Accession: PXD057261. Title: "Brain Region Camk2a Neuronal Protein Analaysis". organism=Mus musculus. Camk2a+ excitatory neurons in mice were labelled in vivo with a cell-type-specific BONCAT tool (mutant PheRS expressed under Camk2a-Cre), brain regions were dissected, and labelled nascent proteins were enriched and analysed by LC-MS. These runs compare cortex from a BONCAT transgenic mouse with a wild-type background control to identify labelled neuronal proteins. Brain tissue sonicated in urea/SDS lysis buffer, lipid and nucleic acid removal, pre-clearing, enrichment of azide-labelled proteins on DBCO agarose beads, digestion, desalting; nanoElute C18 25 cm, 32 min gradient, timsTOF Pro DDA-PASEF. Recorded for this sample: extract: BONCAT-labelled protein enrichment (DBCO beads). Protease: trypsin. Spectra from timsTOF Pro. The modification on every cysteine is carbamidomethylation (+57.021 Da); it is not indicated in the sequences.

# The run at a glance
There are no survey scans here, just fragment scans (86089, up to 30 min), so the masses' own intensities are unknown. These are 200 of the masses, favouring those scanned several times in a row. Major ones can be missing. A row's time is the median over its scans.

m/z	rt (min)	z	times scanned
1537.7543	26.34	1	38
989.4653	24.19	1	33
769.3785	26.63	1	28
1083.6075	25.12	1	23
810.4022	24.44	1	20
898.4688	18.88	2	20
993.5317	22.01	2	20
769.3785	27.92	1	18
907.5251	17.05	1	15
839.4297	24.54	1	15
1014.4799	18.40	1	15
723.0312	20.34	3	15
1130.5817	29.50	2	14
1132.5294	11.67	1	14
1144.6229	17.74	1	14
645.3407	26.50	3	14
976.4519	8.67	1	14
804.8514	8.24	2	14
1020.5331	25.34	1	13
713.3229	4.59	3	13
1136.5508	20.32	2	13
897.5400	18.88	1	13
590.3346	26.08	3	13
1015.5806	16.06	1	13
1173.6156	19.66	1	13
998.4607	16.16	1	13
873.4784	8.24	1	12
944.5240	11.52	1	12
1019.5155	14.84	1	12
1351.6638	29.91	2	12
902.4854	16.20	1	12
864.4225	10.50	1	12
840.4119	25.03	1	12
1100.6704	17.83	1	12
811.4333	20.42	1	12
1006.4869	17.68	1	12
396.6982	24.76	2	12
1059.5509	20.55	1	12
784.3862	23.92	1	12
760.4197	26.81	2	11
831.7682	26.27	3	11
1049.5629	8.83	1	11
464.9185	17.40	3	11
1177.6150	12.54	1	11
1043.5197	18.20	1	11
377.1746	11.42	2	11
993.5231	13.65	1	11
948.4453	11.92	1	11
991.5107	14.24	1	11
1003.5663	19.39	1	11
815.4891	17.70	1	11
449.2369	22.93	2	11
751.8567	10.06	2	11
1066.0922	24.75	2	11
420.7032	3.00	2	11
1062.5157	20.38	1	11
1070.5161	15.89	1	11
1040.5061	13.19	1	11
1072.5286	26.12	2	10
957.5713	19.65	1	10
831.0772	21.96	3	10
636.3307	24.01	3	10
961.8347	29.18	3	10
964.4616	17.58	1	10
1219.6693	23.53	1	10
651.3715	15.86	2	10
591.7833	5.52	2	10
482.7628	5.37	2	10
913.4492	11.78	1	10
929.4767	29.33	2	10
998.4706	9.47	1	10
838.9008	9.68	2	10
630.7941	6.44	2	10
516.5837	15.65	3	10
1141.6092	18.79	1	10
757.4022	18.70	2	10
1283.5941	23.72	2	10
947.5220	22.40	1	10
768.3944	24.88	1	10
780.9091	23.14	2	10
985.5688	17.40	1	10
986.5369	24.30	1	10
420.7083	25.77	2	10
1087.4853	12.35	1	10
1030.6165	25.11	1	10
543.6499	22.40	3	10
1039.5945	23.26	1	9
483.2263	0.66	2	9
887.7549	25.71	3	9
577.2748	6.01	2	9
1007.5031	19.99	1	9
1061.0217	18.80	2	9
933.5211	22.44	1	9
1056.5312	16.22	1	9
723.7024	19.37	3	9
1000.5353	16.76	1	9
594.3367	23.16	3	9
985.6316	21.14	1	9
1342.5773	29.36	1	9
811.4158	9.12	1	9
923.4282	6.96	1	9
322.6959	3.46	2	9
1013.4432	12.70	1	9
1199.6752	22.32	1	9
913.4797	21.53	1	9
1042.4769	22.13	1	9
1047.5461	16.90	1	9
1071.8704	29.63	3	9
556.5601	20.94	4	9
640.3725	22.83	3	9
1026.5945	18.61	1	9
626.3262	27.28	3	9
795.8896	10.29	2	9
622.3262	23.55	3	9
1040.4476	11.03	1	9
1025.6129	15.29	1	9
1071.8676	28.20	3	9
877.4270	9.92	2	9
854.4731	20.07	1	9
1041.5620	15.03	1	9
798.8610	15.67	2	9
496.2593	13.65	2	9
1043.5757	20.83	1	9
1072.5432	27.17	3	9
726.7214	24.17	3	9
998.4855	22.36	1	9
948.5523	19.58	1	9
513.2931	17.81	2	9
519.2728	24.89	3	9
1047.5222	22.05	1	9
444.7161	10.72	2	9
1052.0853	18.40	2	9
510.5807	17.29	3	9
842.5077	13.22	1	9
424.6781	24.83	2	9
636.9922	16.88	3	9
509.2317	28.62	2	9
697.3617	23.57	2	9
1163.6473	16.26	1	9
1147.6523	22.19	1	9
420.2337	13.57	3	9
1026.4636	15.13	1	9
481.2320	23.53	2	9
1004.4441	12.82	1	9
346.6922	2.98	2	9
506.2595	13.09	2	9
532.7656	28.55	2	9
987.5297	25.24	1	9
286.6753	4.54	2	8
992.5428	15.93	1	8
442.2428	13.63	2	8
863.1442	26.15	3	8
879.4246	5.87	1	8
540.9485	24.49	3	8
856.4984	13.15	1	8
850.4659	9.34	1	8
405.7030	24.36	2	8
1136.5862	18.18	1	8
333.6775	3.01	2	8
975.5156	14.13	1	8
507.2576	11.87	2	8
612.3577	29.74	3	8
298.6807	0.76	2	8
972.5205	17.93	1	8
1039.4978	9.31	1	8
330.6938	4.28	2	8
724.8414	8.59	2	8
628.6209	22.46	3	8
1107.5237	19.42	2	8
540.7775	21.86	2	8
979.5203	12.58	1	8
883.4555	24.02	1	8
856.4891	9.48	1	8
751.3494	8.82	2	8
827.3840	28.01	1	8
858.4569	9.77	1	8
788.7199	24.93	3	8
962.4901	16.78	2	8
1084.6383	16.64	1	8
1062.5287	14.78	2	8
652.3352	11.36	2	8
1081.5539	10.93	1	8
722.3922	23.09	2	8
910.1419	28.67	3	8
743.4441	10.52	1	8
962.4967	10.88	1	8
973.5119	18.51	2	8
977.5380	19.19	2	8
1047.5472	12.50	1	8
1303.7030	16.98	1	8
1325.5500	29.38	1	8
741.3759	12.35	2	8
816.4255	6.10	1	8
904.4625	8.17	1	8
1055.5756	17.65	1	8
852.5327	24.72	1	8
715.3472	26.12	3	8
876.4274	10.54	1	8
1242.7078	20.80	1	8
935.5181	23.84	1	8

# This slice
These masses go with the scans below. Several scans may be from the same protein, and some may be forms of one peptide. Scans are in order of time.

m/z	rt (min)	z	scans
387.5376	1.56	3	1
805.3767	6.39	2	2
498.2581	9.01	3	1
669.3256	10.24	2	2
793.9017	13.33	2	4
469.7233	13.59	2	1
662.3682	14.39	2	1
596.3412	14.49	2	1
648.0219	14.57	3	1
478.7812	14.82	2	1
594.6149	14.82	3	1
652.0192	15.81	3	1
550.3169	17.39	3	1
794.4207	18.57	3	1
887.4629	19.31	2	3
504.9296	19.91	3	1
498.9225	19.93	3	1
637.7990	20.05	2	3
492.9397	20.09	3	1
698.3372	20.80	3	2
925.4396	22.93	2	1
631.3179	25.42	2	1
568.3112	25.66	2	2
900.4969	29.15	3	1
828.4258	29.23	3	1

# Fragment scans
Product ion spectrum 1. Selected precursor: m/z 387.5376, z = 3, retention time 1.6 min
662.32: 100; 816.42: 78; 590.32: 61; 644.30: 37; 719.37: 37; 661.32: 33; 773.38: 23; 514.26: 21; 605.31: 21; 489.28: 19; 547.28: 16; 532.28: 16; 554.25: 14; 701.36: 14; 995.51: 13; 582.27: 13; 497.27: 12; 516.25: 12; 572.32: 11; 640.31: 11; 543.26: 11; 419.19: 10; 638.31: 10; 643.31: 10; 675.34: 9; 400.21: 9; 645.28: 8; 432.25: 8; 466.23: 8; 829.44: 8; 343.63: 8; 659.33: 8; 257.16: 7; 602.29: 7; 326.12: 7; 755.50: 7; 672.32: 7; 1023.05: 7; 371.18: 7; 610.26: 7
Peaks accounted for:
489.28,y4
590.32,y5
719.37,y6
816.42,y7
466.23,y8++
672.32,b6
572.32,y5-H2O
701.36,y6-H2O
554.25,b5-NH3
Peptide call: KTDPETGKER
Match probability: 99%

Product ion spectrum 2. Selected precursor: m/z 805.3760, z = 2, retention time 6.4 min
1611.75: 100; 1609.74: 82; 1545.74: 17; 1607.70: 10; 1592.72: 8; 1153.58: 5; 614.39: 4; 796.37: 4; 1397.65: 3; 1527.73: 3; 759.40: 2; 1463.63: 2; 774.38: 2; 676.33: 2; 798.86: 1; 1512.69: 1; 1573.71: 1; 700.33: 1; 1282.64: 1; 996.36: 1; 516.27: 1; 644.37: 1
Peaks accounted for:
614.39,y5
676.33,y11++
996.36,b8
1463.63,b12
796.37,precursor-H2O++
1609.74,precursor
Peptide call: EEM(+15.99)AKEM(+15.99)DPEKLK
Match probability: 90%

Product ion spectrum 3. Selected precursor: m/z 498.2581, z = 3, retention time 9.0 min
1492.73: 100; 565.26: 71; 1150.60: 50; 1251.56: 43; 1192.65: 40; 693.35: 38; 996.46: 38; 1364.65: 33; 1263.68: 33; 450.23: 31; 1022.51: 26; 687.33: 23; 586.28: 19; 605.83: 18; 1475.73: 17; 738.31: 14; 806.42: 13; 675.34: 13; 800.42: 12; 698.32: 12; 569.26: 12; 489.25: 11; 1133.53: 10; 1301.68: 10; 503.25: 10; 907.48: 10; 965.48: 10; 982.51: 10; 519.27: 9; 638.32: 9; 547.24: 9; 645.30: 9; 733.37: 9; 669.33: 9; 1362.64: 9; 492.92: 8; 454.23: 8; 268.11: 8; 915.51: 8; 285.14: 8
Peaks accounted for:
450.23,y4
565.26,y5
693.35,y6
806.42,y7
907.48,y8
1022.51,y9
1150.60,y10
1263.68,y11
586.28,b5
687.33,b6
800.42,b7
547.24,y5-H2O
675.34,y6-H2O
503.25,y9-NH3++
454.23,b4-NH3
569.26,b5-NH3
285.14,b5-NH3++
669.33,b6-H2O
Peptide call: DNLKDTLKDTSSR
Match probability: 99%

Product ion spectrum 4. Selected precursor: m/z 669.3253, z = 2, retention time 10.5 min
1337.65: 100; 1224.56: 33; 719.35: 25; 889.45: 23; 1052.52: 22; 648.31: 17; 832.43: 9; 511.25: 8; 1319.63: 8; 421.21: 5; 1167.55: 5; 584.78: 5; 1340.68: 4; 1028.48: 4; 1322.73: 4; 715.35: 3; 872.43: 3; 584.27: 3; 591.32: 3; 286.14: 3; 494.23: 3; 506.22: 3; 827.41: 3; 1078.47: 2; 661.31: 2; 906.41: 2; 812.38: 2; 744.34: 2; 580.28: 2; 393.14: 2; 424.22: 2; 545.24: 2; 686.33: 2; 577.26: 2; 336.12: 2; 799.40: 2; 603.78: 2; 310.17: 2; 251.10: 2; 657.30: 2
Peaks accounted for:
310.17,y2
424.22,y3
511.25,y4
648.31,y5
719.35,y6
832.43,y7
889.45,y8
1052.52,y9
1167.55,y10
584.27,y10++
1224.56,y11
286.14,b3
506.22,b5
827.41,b8
1028.48,b10
872.43,y8-NH3
603.78,y11-H2O++
799.40,a8
1337.65,precursor
336.12,internal GDY
393.14,internal GDYG
Peptide call: IGDYGLAHSNYK
Match probability: 99%

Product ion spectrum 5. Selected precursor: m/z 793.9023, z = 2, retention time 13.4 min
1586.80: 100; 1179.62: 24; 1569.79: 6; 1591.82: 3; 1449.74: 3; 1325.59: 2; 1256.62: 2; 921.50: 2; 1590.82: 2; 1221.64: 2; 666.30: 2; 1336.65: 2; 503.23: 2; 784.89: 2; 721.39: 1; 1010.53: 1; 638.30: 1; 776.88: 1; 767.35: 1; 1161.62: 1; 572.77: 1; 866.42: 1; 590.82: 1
Peaks accounted for:
721.39,y6
921.50,y8
1221.64,y10
1336.65,y11
1449.74,y12
503.23,b4
666.30,b5
767.35,b6
866.42,b7
1256.62,b10
638.30,a5
784.89,precursor-H2O++
1586.80,precursor
Peptide call: HLDHYTVYNLSPK
Match probability: 90%

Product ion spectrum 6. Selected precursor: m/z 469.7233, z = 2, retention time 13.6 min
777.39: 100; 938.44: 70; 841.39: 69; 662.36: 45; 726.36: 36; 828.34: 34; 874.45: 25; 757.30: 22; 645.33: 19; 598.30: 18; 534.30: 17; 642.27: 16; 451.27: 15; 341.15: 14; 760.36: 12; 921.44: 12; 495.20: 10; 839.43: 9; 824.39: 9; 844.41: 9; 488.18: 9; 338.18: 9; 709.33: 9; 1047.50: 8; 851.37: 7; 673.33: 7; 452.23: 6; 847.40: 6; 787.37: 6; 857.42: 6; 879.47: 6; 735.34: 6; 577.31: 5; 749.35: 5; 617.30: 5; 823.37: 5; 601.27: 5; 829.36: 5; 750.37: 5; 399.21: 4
Peaks accounted for:
338.18,y2
451.27,y3
598.30,y4
726.36,y5
841.39,y6
341.15,b3
488.18,b4
601.27,b5
534.30,y4-CH4SO
662.36,y5-CH4SO
709.33,y5-NH3
777.39,y6-CH4SO
823.37,y6-H2O
938.44,precursor
Peptide call: PDQM(+15.99)LYR
Match probability: 99%

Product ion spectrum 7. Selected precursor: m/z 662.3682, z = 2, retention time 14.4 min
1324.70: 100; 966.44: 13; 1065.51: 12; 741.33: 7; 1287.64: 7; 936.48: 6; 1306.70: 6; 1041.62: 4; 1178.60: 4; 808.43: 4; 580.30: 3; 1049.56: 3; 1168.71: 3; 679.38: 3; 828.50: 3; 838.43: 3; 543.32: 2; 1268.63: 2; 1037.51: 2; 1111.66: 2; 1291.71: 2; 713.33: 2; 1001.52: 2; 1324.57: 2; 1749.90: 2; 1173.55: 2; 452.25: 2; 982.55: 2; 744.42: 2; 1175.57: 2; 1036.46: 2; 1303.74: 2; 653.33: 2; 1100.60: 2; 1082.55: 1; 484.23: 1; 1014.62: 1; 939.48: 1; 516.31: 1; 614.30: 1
Peaks accounted for: nothing assigned
Peptide call: unidentified

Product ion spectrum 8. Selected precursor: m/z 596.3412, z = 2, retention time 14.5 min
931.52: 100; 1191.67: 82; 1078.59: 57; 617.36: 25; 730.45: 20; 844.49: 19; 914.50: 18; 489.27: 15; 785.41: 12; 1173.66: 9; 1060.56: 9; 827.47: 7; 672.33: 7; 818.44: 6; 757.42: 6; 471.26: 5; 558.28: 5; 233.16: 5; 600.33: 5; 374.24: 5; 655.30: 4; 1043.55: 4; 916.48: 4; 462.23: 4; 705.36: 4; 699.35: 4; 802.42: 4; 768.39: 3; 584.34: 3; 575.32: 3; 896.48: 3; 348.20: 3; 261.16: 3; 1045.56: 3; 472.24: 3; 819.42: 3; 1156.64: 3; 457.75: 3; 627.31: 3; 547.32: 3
Peaks accounted for:
374.24,y3
489.27,y4
617.36,y5
730.45,y6
844.49,y7
931.52,y8
1078.59,y9
261.16,b2
462.23,b4
575.32,b5
818.44,b7
1045.56,b9
471.26,y4-H2O
472.24,y4-NH3
600.33,y5-NH3
827.47,y7-NH3
914.50,y8-NH3
457.75,y8-NH3++
558.28,b5-NH3
233.16,a2
547.32,a5
1191.67,precursor
Peptide call: LFSNLKDNLK
Match probability: 99%

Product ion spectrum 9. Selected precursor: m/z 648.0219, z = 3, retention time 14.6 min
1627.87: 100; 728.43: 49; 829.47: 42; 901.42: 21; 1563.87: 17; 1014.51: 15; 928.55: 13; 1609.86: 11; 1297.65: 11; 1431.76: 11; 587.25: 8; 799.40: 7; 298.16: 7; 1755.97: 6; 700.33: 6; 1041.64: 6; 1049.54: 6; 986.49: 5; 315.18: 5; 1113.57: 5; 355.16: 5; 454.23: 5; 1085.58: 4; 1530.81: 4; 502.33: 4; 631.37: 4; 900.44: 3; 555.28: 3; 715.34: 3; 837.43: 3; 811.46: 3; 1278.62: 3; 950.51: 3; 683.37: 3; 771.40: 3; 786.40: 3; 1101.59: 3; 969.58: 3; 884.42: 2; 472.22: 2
Peaks accounted for:
502.33,y4
631.37,y5
728.43,y6
829.47,y7
928.55,y8
1041.64,y9
1431.76,y13
1530.81,y14
1627.87,y15
1755.97,y16
315.18,b2
786.40,b7
901.42,b8
1014.51,b9
1113.57,b10
811.46,y7-H2O
1563.87,y15-CH4SO
1609.86,y15-H2O
298.16,b2-NH3
950.51,b9-CH4SO
1085.58,a10
355.16,internal PEQ
472.22,internal PVGM(+15.99)A
587.25,internal PVGM(+15.99)AD
Peptide call: WKPVGM(+15.99)ADLVTPEQVKK
Match probability: 99%

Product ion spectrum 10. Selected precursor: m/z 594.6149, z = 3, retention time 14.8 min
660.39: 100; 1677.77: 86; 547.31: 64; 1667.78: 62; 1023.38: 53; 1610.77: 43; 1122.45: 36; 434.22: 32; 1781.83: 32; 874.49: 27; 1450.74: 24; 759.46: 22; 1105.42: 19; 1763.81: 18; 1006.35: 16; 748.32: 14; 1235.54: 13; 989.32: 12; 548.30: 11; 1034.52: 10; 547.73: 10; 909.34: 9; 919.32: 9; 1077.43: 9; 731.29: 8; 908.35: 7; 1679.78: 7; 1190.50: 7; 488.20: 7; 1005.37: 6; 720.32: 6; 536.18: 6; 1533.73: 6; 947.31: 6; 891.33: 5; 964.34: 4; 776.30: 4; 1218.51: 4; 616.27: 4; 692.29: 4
Peaks accounted for:
434.22,y4
547.31,y5
660.39,y6
759.46,y7
874.49,y8
1034.52,y9
1450.74,y12
1610.77,y13
1667.78,y14
488.20,b4
748.32,b6
908.35,b7
1023.38,b8
1122.45,b9
1235.54,b10
731.29,b6-NH3
891.33,b7-NH3
1005.37,b8-H2O
1006.35,b8-NH3
1105.42,b9-NH3
1218.51,b10-NH3
720.32,a6
1781.83,precursor
536.18,internal PYCD
Peptide call: NGCRPYCDVLIGETK
Match probability: 99%

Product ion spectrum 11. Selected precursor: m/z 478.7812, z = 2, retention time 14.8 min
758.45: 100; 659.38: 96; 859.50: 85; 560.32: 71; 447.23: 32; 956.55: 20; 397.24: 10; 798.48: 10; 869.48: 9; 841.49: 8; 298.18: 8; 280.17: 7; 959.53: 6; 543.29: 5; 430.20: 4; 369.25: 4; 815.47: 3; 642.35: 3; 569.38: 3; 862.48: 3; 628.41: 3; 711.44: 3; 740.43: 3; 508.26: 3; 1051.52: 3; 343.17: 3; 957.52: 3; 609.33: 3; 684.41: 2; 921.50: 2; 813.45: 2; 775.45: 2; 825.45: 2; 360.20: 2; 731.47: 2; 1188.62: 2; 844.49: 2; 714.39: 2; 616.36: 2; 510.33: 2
Peaks accounted for:
360.20,y3
447.23,y4
560.32,y5
659.38,y6
758.45,y7
859.50,y8
298.18,b3
397.24,b4
510.33,b5
343.17,y3-NH3
430.20,y4-NH3
543.29,y5-NH3
642.35,y6-NH3
841.49,y8-H2O
280.17,b3-H2O
369.25,a4
956.55,precursor
Peptide call: PTVVISQGR
Match probability: 99%

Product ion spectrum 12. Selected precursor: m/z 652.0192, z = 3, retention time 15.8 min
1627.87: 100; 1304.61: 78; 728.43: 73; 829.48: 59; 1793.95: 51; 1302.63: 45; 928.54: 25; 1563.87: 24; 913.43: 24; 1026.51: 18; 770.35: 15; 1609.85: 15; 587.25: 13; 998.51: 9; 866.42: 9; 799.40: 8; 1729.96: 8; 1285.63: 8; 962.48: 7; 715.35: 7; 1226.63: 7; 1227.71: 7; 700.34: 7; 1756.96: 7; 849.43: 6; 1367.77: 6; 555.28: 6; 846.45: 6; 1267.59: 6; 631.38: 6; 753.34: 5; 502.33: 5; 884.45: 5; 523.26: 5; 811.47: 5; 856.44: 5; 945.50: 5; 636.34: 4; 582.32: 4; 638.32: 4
Peaks accounted for:
502.33,y4
631.38,y5
728.43,y6
829.48,y7
928.54,y8
913.43,b8
1026.51,b9
1226.63,b11
811.47,y7-H2O
998.51,a9
582.32,internal PEQVK
Peptide call: (+27.99)-WKPVGMADLVTPEQVKK
Match probability: 35%
Lower-ranked matches: another sequence or form 65%

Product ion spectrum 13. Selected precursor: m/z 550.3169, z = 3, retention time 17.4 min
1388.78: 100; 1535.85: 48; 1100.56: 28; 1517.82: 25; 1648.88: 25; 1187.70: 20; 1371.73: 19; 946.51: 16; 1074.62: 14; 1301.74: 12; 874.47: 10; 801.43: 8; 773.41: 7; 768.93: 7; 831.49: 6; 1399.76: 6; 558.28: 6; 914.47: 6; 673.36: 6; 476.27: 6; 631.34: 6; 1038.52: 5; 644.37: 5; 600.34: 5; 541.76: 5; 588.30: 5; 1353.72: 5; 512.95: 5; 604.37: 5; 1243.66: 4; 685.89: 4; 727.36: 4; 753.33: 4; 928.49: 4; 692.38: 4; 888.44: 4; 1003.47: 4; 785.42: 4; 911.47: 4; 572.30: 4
Against scan 8, the neutral mass is about 457.26 Da heavier. Shifted by that mass: scan 8's y3 to 831.49 (y7 here), y4 to 946.51 (y8 here), y5 to 1074.62 (y9 here), y6 to 1187.70 (y10 here), y7 to 1301.74 (y11 here).
Peaks accounted for:
476.27,y4
604.37,y5
831.49,y7
946.51,y8
1074.62,y9
1187.70,y10
1301.74,y11
1388.78,y12
1535.85,y13
928.49,y8-H2O
685.89,y12-H2O++
1517.82,y13-H2O
558.28,b5-NH3
914.47,b8-H2O
1371.73,b12-H2O
Peptide call: LFSNLKDNLKDTLK
Match probability: 99%

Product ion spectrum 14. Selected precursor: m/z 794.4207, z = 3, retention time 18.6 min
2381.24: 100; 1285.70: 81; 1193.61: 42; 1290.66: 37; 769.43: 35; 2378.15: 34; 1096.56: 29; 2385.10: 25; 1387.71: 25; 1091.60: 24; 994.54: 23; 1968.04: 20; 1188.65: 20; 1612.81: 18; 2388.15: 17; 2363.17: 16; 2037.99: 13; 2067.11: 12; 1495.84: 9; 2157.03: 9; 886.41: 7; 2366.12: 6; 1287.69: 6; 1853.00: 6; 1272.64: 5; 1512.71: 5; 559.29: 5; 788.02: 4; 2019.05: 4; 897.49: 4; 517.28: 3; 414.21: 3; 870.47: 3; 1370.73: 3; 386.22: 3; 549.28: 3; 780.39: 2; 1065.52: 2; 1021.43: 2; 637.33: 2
Peaks accounted for:
559.29,y5
769.43,y7
897.49,y8
994.54,y9
1091.60,y10
1188.65,y11
1285.70,y12
1495.84,y14
1853.00,y17
1968.04,y18
2067.11,y19
414.21,b4
886.41,b8
1096.56,b10
1193.61,b11
1290.66,b12
1387.71,b13
1612.81,b15
1272.64,b12-H2O
386.22,a4
2381.24,precursor
517.28,internal PPPPQ
Peptide call: AGWVDNSRPLPPPPQPLGAQQR
Match probability: 99%

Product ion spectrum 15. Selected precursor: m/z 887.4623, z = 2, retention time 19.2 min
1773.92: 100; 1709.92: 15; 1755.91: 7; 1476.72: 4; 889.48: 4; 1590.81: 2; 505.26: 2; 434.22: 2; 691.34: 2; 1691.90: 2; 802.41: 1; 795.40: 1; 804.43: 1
Peaks accounted for:
434.22,y4
505.26,y5
691.34,y6
804.43,y7
1476.72,y13
795.40,y14++
1773.92,precursor
Peptide call: ALLSTM(+15.99)HTVLWAGETK
Match probability: 90%

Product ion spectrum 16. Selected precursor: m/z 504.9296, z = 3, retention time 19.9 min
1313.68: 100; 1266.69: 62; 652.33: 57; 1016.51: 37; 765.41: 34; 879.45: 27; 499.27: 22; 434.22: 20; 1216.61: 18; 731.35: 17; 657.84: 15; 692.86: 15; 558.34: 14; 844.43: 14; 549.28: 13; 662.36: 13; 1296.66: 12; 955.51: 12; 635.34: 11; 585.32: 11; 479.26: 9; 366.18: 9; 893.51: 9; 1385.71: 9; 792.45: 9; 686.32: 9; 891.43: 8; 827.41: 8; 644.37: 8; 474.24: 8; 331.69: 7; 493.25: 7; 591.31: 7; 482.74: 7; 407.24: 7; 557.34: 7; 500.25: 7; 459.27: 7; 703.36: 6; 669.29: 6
Peaks accounted for:
434.22,y3
652.33,y5
765.41,y6
879.45,y7
1016.51,y8
1313.68,y11
692.86,y12++
500.25,y8-NH3++
1296.66,y11-NH3
366.18,b4-H2O
479.26,b5-H2O
731.35,b7-NH3
844.43,b8-NH3
549.28,internal PSLHN
662.36,internal PSLHNL
Peptide call: QAPSLHNLFAVCR
Match probability: 99%

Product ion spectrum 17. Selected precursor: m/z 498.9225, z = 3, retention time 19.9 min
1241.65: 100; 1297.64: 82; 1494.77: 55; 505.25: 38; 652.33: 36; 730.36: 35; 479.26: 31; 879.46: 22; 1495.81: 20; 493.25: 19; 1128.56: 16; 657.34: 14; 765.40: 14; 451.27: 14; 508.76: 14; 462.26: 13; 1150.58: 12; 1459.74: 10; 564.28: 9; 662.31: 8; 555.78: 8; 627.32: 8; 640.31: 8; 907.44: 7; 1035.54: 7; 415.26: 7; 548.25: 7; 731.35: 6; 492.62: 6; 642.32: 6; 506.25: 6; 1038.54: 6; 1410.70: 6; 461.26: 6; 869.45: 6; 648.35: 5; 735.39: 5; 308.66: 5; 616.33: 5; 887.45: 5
Peaks accounted for: nothing assigned
Peptide call: unassigned

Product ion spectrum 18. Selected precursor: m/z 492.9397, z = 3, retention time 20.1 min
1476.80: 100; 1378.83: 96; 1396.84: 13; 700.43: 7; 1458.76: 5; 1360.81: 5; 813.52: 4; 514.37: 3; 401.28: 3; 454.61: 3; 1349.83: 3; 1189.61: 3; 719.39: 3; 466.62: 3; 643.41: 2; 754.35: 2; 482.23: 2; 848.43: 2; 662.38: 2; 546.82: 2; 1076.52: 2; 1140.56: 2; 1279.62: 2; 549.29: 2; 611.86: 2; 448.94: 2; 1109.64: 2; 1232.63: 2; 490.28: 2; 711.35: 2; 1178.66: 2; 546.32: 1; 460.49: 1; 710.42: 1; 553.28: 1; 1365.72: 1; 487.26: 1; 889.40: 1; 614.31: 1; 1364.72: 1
Peaks accounted for:
401.28,y3
514.37,y4
643.41,y5
700.43,y6
813.52,y7
482.23,b8++
1076.52,b9
1189.61,b10
546.32,b10-H3PO4++
487.26,precursor-NH3+++
1476.80,precursor
Peptide call: S(+79.97)RRPSLGELLLR
Match probability: 55%
Lower-ranked matches: SRRPS(+79.97)LGELLLR 35%
The peaks do not settle the modification site.

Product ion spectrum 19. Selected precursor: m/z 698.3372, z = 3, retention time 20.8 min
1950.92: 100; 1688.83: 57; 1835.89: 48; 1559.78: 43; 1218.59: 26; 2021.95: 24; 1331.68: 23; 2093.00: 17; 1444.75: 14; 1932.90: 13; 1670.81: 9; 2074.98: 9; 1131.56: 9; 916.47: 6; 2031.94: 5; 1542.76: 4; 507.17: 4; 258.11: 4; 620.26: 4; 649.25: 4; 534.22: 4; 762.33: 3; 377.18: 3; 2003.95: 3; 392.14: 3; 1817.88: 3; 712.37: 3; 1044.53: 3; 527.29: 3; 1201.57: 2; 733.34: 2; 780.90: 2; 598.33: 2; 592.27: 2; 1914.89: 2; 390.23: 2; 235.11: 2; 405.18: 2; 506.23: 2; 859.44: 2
Peaks accounted for:
390.23,y3
527.29,y4
598.33,y5
712.37,y6
859.44,y7
916.47,y8
1044.53,y9
1131.56,y10
1218.59,y11
1331.68,y12
1444.75,y13
1559.78,y14
1688.83,y15
1835.89,y16
1950.92,y17
2021.95,y18
258.11,b3
405.18,b4
534.22,b5
649.25,b6
762.33,b7
1201.57,y11-NH3
1542.76,y14-NH3
1670.81,y15-H2O
1817.88,y16-H2O
1932.90,y17-H2O
2003.95,y18-H2O
377.18,a4
506.23,a5
2093.00,precursor
392.14,internal DFE
507.17,internal DFED
Peptide call: AADFEDLLSSQGFNAHKDK
Match probability: 99%

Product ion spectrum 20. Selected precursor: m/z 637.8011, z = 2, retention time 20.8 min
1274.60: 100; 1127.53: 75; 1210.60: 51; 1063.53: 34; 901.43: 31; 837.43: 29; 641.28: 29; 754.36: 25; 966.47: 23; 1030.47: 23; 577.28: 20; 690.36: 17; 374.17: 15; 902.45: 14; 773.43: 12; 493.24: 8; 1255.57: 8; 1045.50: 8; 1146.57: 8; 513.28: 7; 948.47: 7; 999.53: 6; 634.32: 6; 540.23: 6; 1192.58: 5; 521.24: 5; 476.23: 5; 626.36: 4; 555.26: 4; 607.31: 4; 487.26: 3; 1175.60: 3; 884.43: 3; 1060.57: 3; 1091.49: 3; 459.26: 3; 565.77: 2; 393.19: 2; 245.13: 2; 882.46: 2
Peaks accounted for: nothing assigned
Peptide call: unidentified

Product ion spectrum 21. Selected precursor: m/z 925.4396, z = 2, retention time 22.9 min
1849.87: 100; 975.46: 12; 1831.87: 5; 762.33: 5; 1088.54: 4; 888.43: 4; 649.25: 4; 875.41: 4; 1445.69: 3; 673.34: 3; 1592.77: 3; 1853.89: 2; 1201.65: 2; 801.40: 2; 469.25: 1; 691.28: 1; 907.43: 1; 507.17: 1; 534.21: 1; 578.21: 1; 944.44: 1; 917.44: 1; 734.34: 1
Relative to scan 19, the neutral mass is about 243.13 Da lighter. Shared peaks include scan 19's b5, b6 and b7. Shifted by that mass: scan 19's y6 to 469.25 (y4 here), y8 to 673.34 (y6 here), y9 to 801.40 (y7 here), y10 to 888.43 (y8 here), y11 to 975.46 (y9 here).
Peaks accounted for:
469.25,y4
673.34,y6
801.40,y7
888.43,y8
975.46,y9
1088.54,y10
1201.65,y11
1445.69,y13
1592.77,y14
534.21,b5
649.25,b6
762.33,b7
875.41,b8
944.44,b9-H2O
1849.87,precursor
Peptide call: AADFEDLLSSQGFNAHK
Match probability: 99%

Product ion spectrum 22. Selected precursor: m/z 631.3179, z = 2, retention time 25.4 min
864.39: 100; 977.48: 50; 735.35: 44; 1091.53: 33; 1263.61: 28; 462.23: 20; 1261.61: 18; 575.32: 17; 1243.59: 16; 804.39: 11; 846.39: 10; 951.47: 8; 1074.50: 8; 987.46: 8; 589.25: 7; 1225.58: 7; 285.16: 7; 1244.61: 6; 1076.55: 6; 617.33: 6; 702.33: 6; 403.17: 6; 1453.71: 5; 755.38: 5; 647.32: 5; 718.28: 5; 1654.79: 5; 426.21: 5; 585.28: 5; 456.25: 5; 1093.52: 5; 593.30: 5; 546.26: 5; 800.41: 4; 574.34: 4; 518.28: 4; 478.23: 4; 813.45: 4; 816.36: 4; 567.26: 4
Peaks accounted for:
462.23,y3
575.32,y4
735.35,y5
864.39,y6
977.48,y7
1091.53,y8
546.26,y8++
285.16,b3
800.41,b7
846.39,y6-H2O
1074.50,y8-NH3
403.17,internal LEC
589.25,internal ECLW
Peptide call: GLNLECLWEK
Match probability: 99%

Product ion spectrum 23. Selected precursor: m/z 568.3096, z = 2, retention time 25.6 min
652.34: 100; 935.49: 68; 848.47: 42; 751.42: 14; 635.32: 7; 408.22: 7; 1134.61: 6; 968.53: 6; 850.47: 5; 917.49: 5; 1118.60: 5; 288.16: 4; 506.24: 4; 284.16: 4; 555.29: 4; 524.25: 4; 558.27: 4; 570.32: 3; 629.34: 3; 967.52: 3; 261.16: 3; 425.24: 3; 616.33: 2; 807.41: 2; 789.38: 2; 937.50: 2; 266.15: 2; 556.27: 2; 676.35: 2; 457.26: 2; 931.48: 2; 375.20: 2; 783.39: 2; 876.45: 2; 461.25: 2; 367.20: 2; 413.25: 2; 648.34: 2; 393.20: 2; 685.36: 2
Peaks accounted for:
261.16,y2
408.22,y3
555.29,y4
652.34,y5
751.42,y6
848.47,y7
935.49,y8
288.16,b3
635.32,y5-NH3
917.49,y8-H2O
367.20,b4-H2O
266.15,internal VSP-H2O
284.16,internal VSP
506.24,internal PFFN
Peptide call: TVSPVPFFNK
Match probability: 99%

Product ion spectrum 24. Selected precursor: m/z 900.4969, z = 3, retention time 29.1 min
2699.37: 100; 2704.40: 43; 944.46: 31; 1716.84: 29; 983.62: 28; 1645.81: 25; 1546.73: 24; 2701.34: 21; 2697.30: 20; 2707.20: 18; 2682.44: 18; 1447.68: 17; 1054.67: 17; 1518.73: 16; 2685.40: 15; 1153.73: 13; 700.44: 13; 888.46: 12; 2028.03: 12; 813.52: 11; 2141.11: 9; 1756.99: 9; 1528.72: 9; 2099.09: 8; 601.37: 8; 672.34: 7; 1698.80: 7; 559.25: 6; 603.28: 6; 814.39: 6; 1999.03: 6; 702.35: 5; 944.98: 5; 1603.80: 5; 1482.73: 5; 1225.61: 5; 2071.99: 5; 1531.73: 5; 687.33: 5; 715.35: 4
Peaks accounted for:
601.37,y5
700.44,y6
813.52,y7
983.62,y9
1054.67,y10
1153.73,y11
944.46,b9
1447.68,b14
1546.73,b15
1645.81,b16
1716.84,b17
2099.09,b21
1225.61,b12-H2O
1482.73,b15-CH4SO
1528.72,b15-H2O
814.39,b16-H2O++
1518.73,a15
603.28,internal PTTM(+15.99)GV
Peptide call: REGVCAASLPTTM(+15.99)GVVAGILVQNVLK
Match probability: 90%

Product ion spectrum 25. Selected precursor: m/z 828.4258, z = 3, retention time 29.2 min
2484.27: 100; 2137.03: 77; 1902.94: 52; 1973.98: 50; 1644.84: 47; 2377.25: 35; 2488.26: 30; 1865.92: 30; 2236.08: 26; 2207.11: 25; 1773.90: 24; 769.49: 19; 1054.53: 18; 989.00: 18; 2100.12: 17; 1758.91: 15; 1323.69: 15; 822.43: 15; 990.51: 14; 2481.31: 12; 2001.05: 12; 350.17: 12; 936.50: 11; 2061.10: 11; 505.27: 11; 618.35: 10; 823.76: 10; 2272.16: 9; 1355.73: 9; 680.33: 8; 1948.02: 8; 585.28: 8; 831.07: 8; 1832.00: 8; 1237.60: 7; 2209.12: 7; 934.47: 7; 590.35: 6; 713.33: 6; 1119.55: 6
Peaks accounted for:
680.33,y6
1865.92,y16
1054.53,y18++
2207.11,y19
505.27,b4
618.35,b5
590.35,a5
Peptide call: YLVELGCIKP(+15.99)LCDLLTVM(+15.99)DAK
Match probability: 35%
Lower-ranked matches: another sequence or form 65%

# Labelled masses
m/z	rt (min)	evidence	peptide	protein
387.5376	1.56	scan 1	KTDPETGKER	Gpd2
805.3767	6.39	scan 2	EEM(+15.99)AKEM(+15.99)DPEKLK	Dnajc6
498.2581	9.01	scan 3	DNLKDTLKDTSSR	Dnajc6
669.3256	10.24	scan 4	IGDYGLAHSNYK	Lmtk3
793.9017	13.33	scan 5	HLDHYTVYNLSPK	Dnajc6
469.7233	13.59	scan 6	PDQM(+15.99)LYR	Cox7a2l
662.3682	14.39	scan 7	unknown	-
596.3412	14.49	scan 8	LFSNLKDNLK	Dnajc6
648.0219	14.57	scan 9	WKPVGM(+15.99)ADLVTPEQVKK	Dnajc6
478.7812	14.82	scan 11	PTVVISQGR	Dpysl4
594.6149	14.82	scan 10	NGCRPYCDVLIGETK	Dnajc6
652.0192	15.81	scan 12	(+27.99)-WKPVGMADLVTPEQVKK (only a guess)	Dnajc6, if the peptide is right
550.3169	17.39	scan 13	LFSNLKDNLKDTLK	Dnajc6
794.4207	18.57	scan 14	AGWVDNSRPLPPPPQPLGAQQR	Lmtk3
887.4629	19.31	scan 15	ALLSTM(+15.99)HTVLWAGETK	Dnajc6
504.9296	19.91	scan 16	QAPSLHNLFAVCR	Dnajc6
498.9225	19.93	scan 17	unknown	-
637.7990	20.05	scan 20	unknown	-
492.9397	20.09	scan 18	S(+79.97)RRPSLGELLLR (site uncertain)	Fhip1b
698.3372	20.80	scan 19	AADFEDLLSSQGFNAHKDK	Dnajc6
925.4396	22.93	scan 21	AADFEDLLSSQGFNAHK	Dnajc6
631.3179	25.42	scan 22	GLNLECLWEK	Lmtk3
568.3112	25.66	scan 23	TVSPVPFFNK	Dnajc6
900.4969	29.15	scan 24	REGVCAASLPTTM(+15.99)GVVAGILVQNVLK	Uba5
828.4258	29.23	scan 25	YLVELGCIKP(+15.99)LCDLLTVM(+15.99)DAK (only a guess)	Kpna1, if the peptide is right

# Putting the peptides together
- Scans 2, 3, 5, 8, 9, 10, 13, 15, 16, 19, 21 and 23: 12 peptides of Auxilin (Dnajc6, Q80TZ3). These scans cover residues 58-76, 127-139, 159-171, 262-271, 274-288, 804-822, 834-846 and 860-892 of its 938 residues. Scan 12 may belong here too.
- Scans 4, 14 and 22: 3 peptides of Serine/threonine-protein kinase LMTK3 (Lmtk3, Q5XJV6). These scans cover residues 282-293, 474-483 and 1109-1130 of its 1424 residues.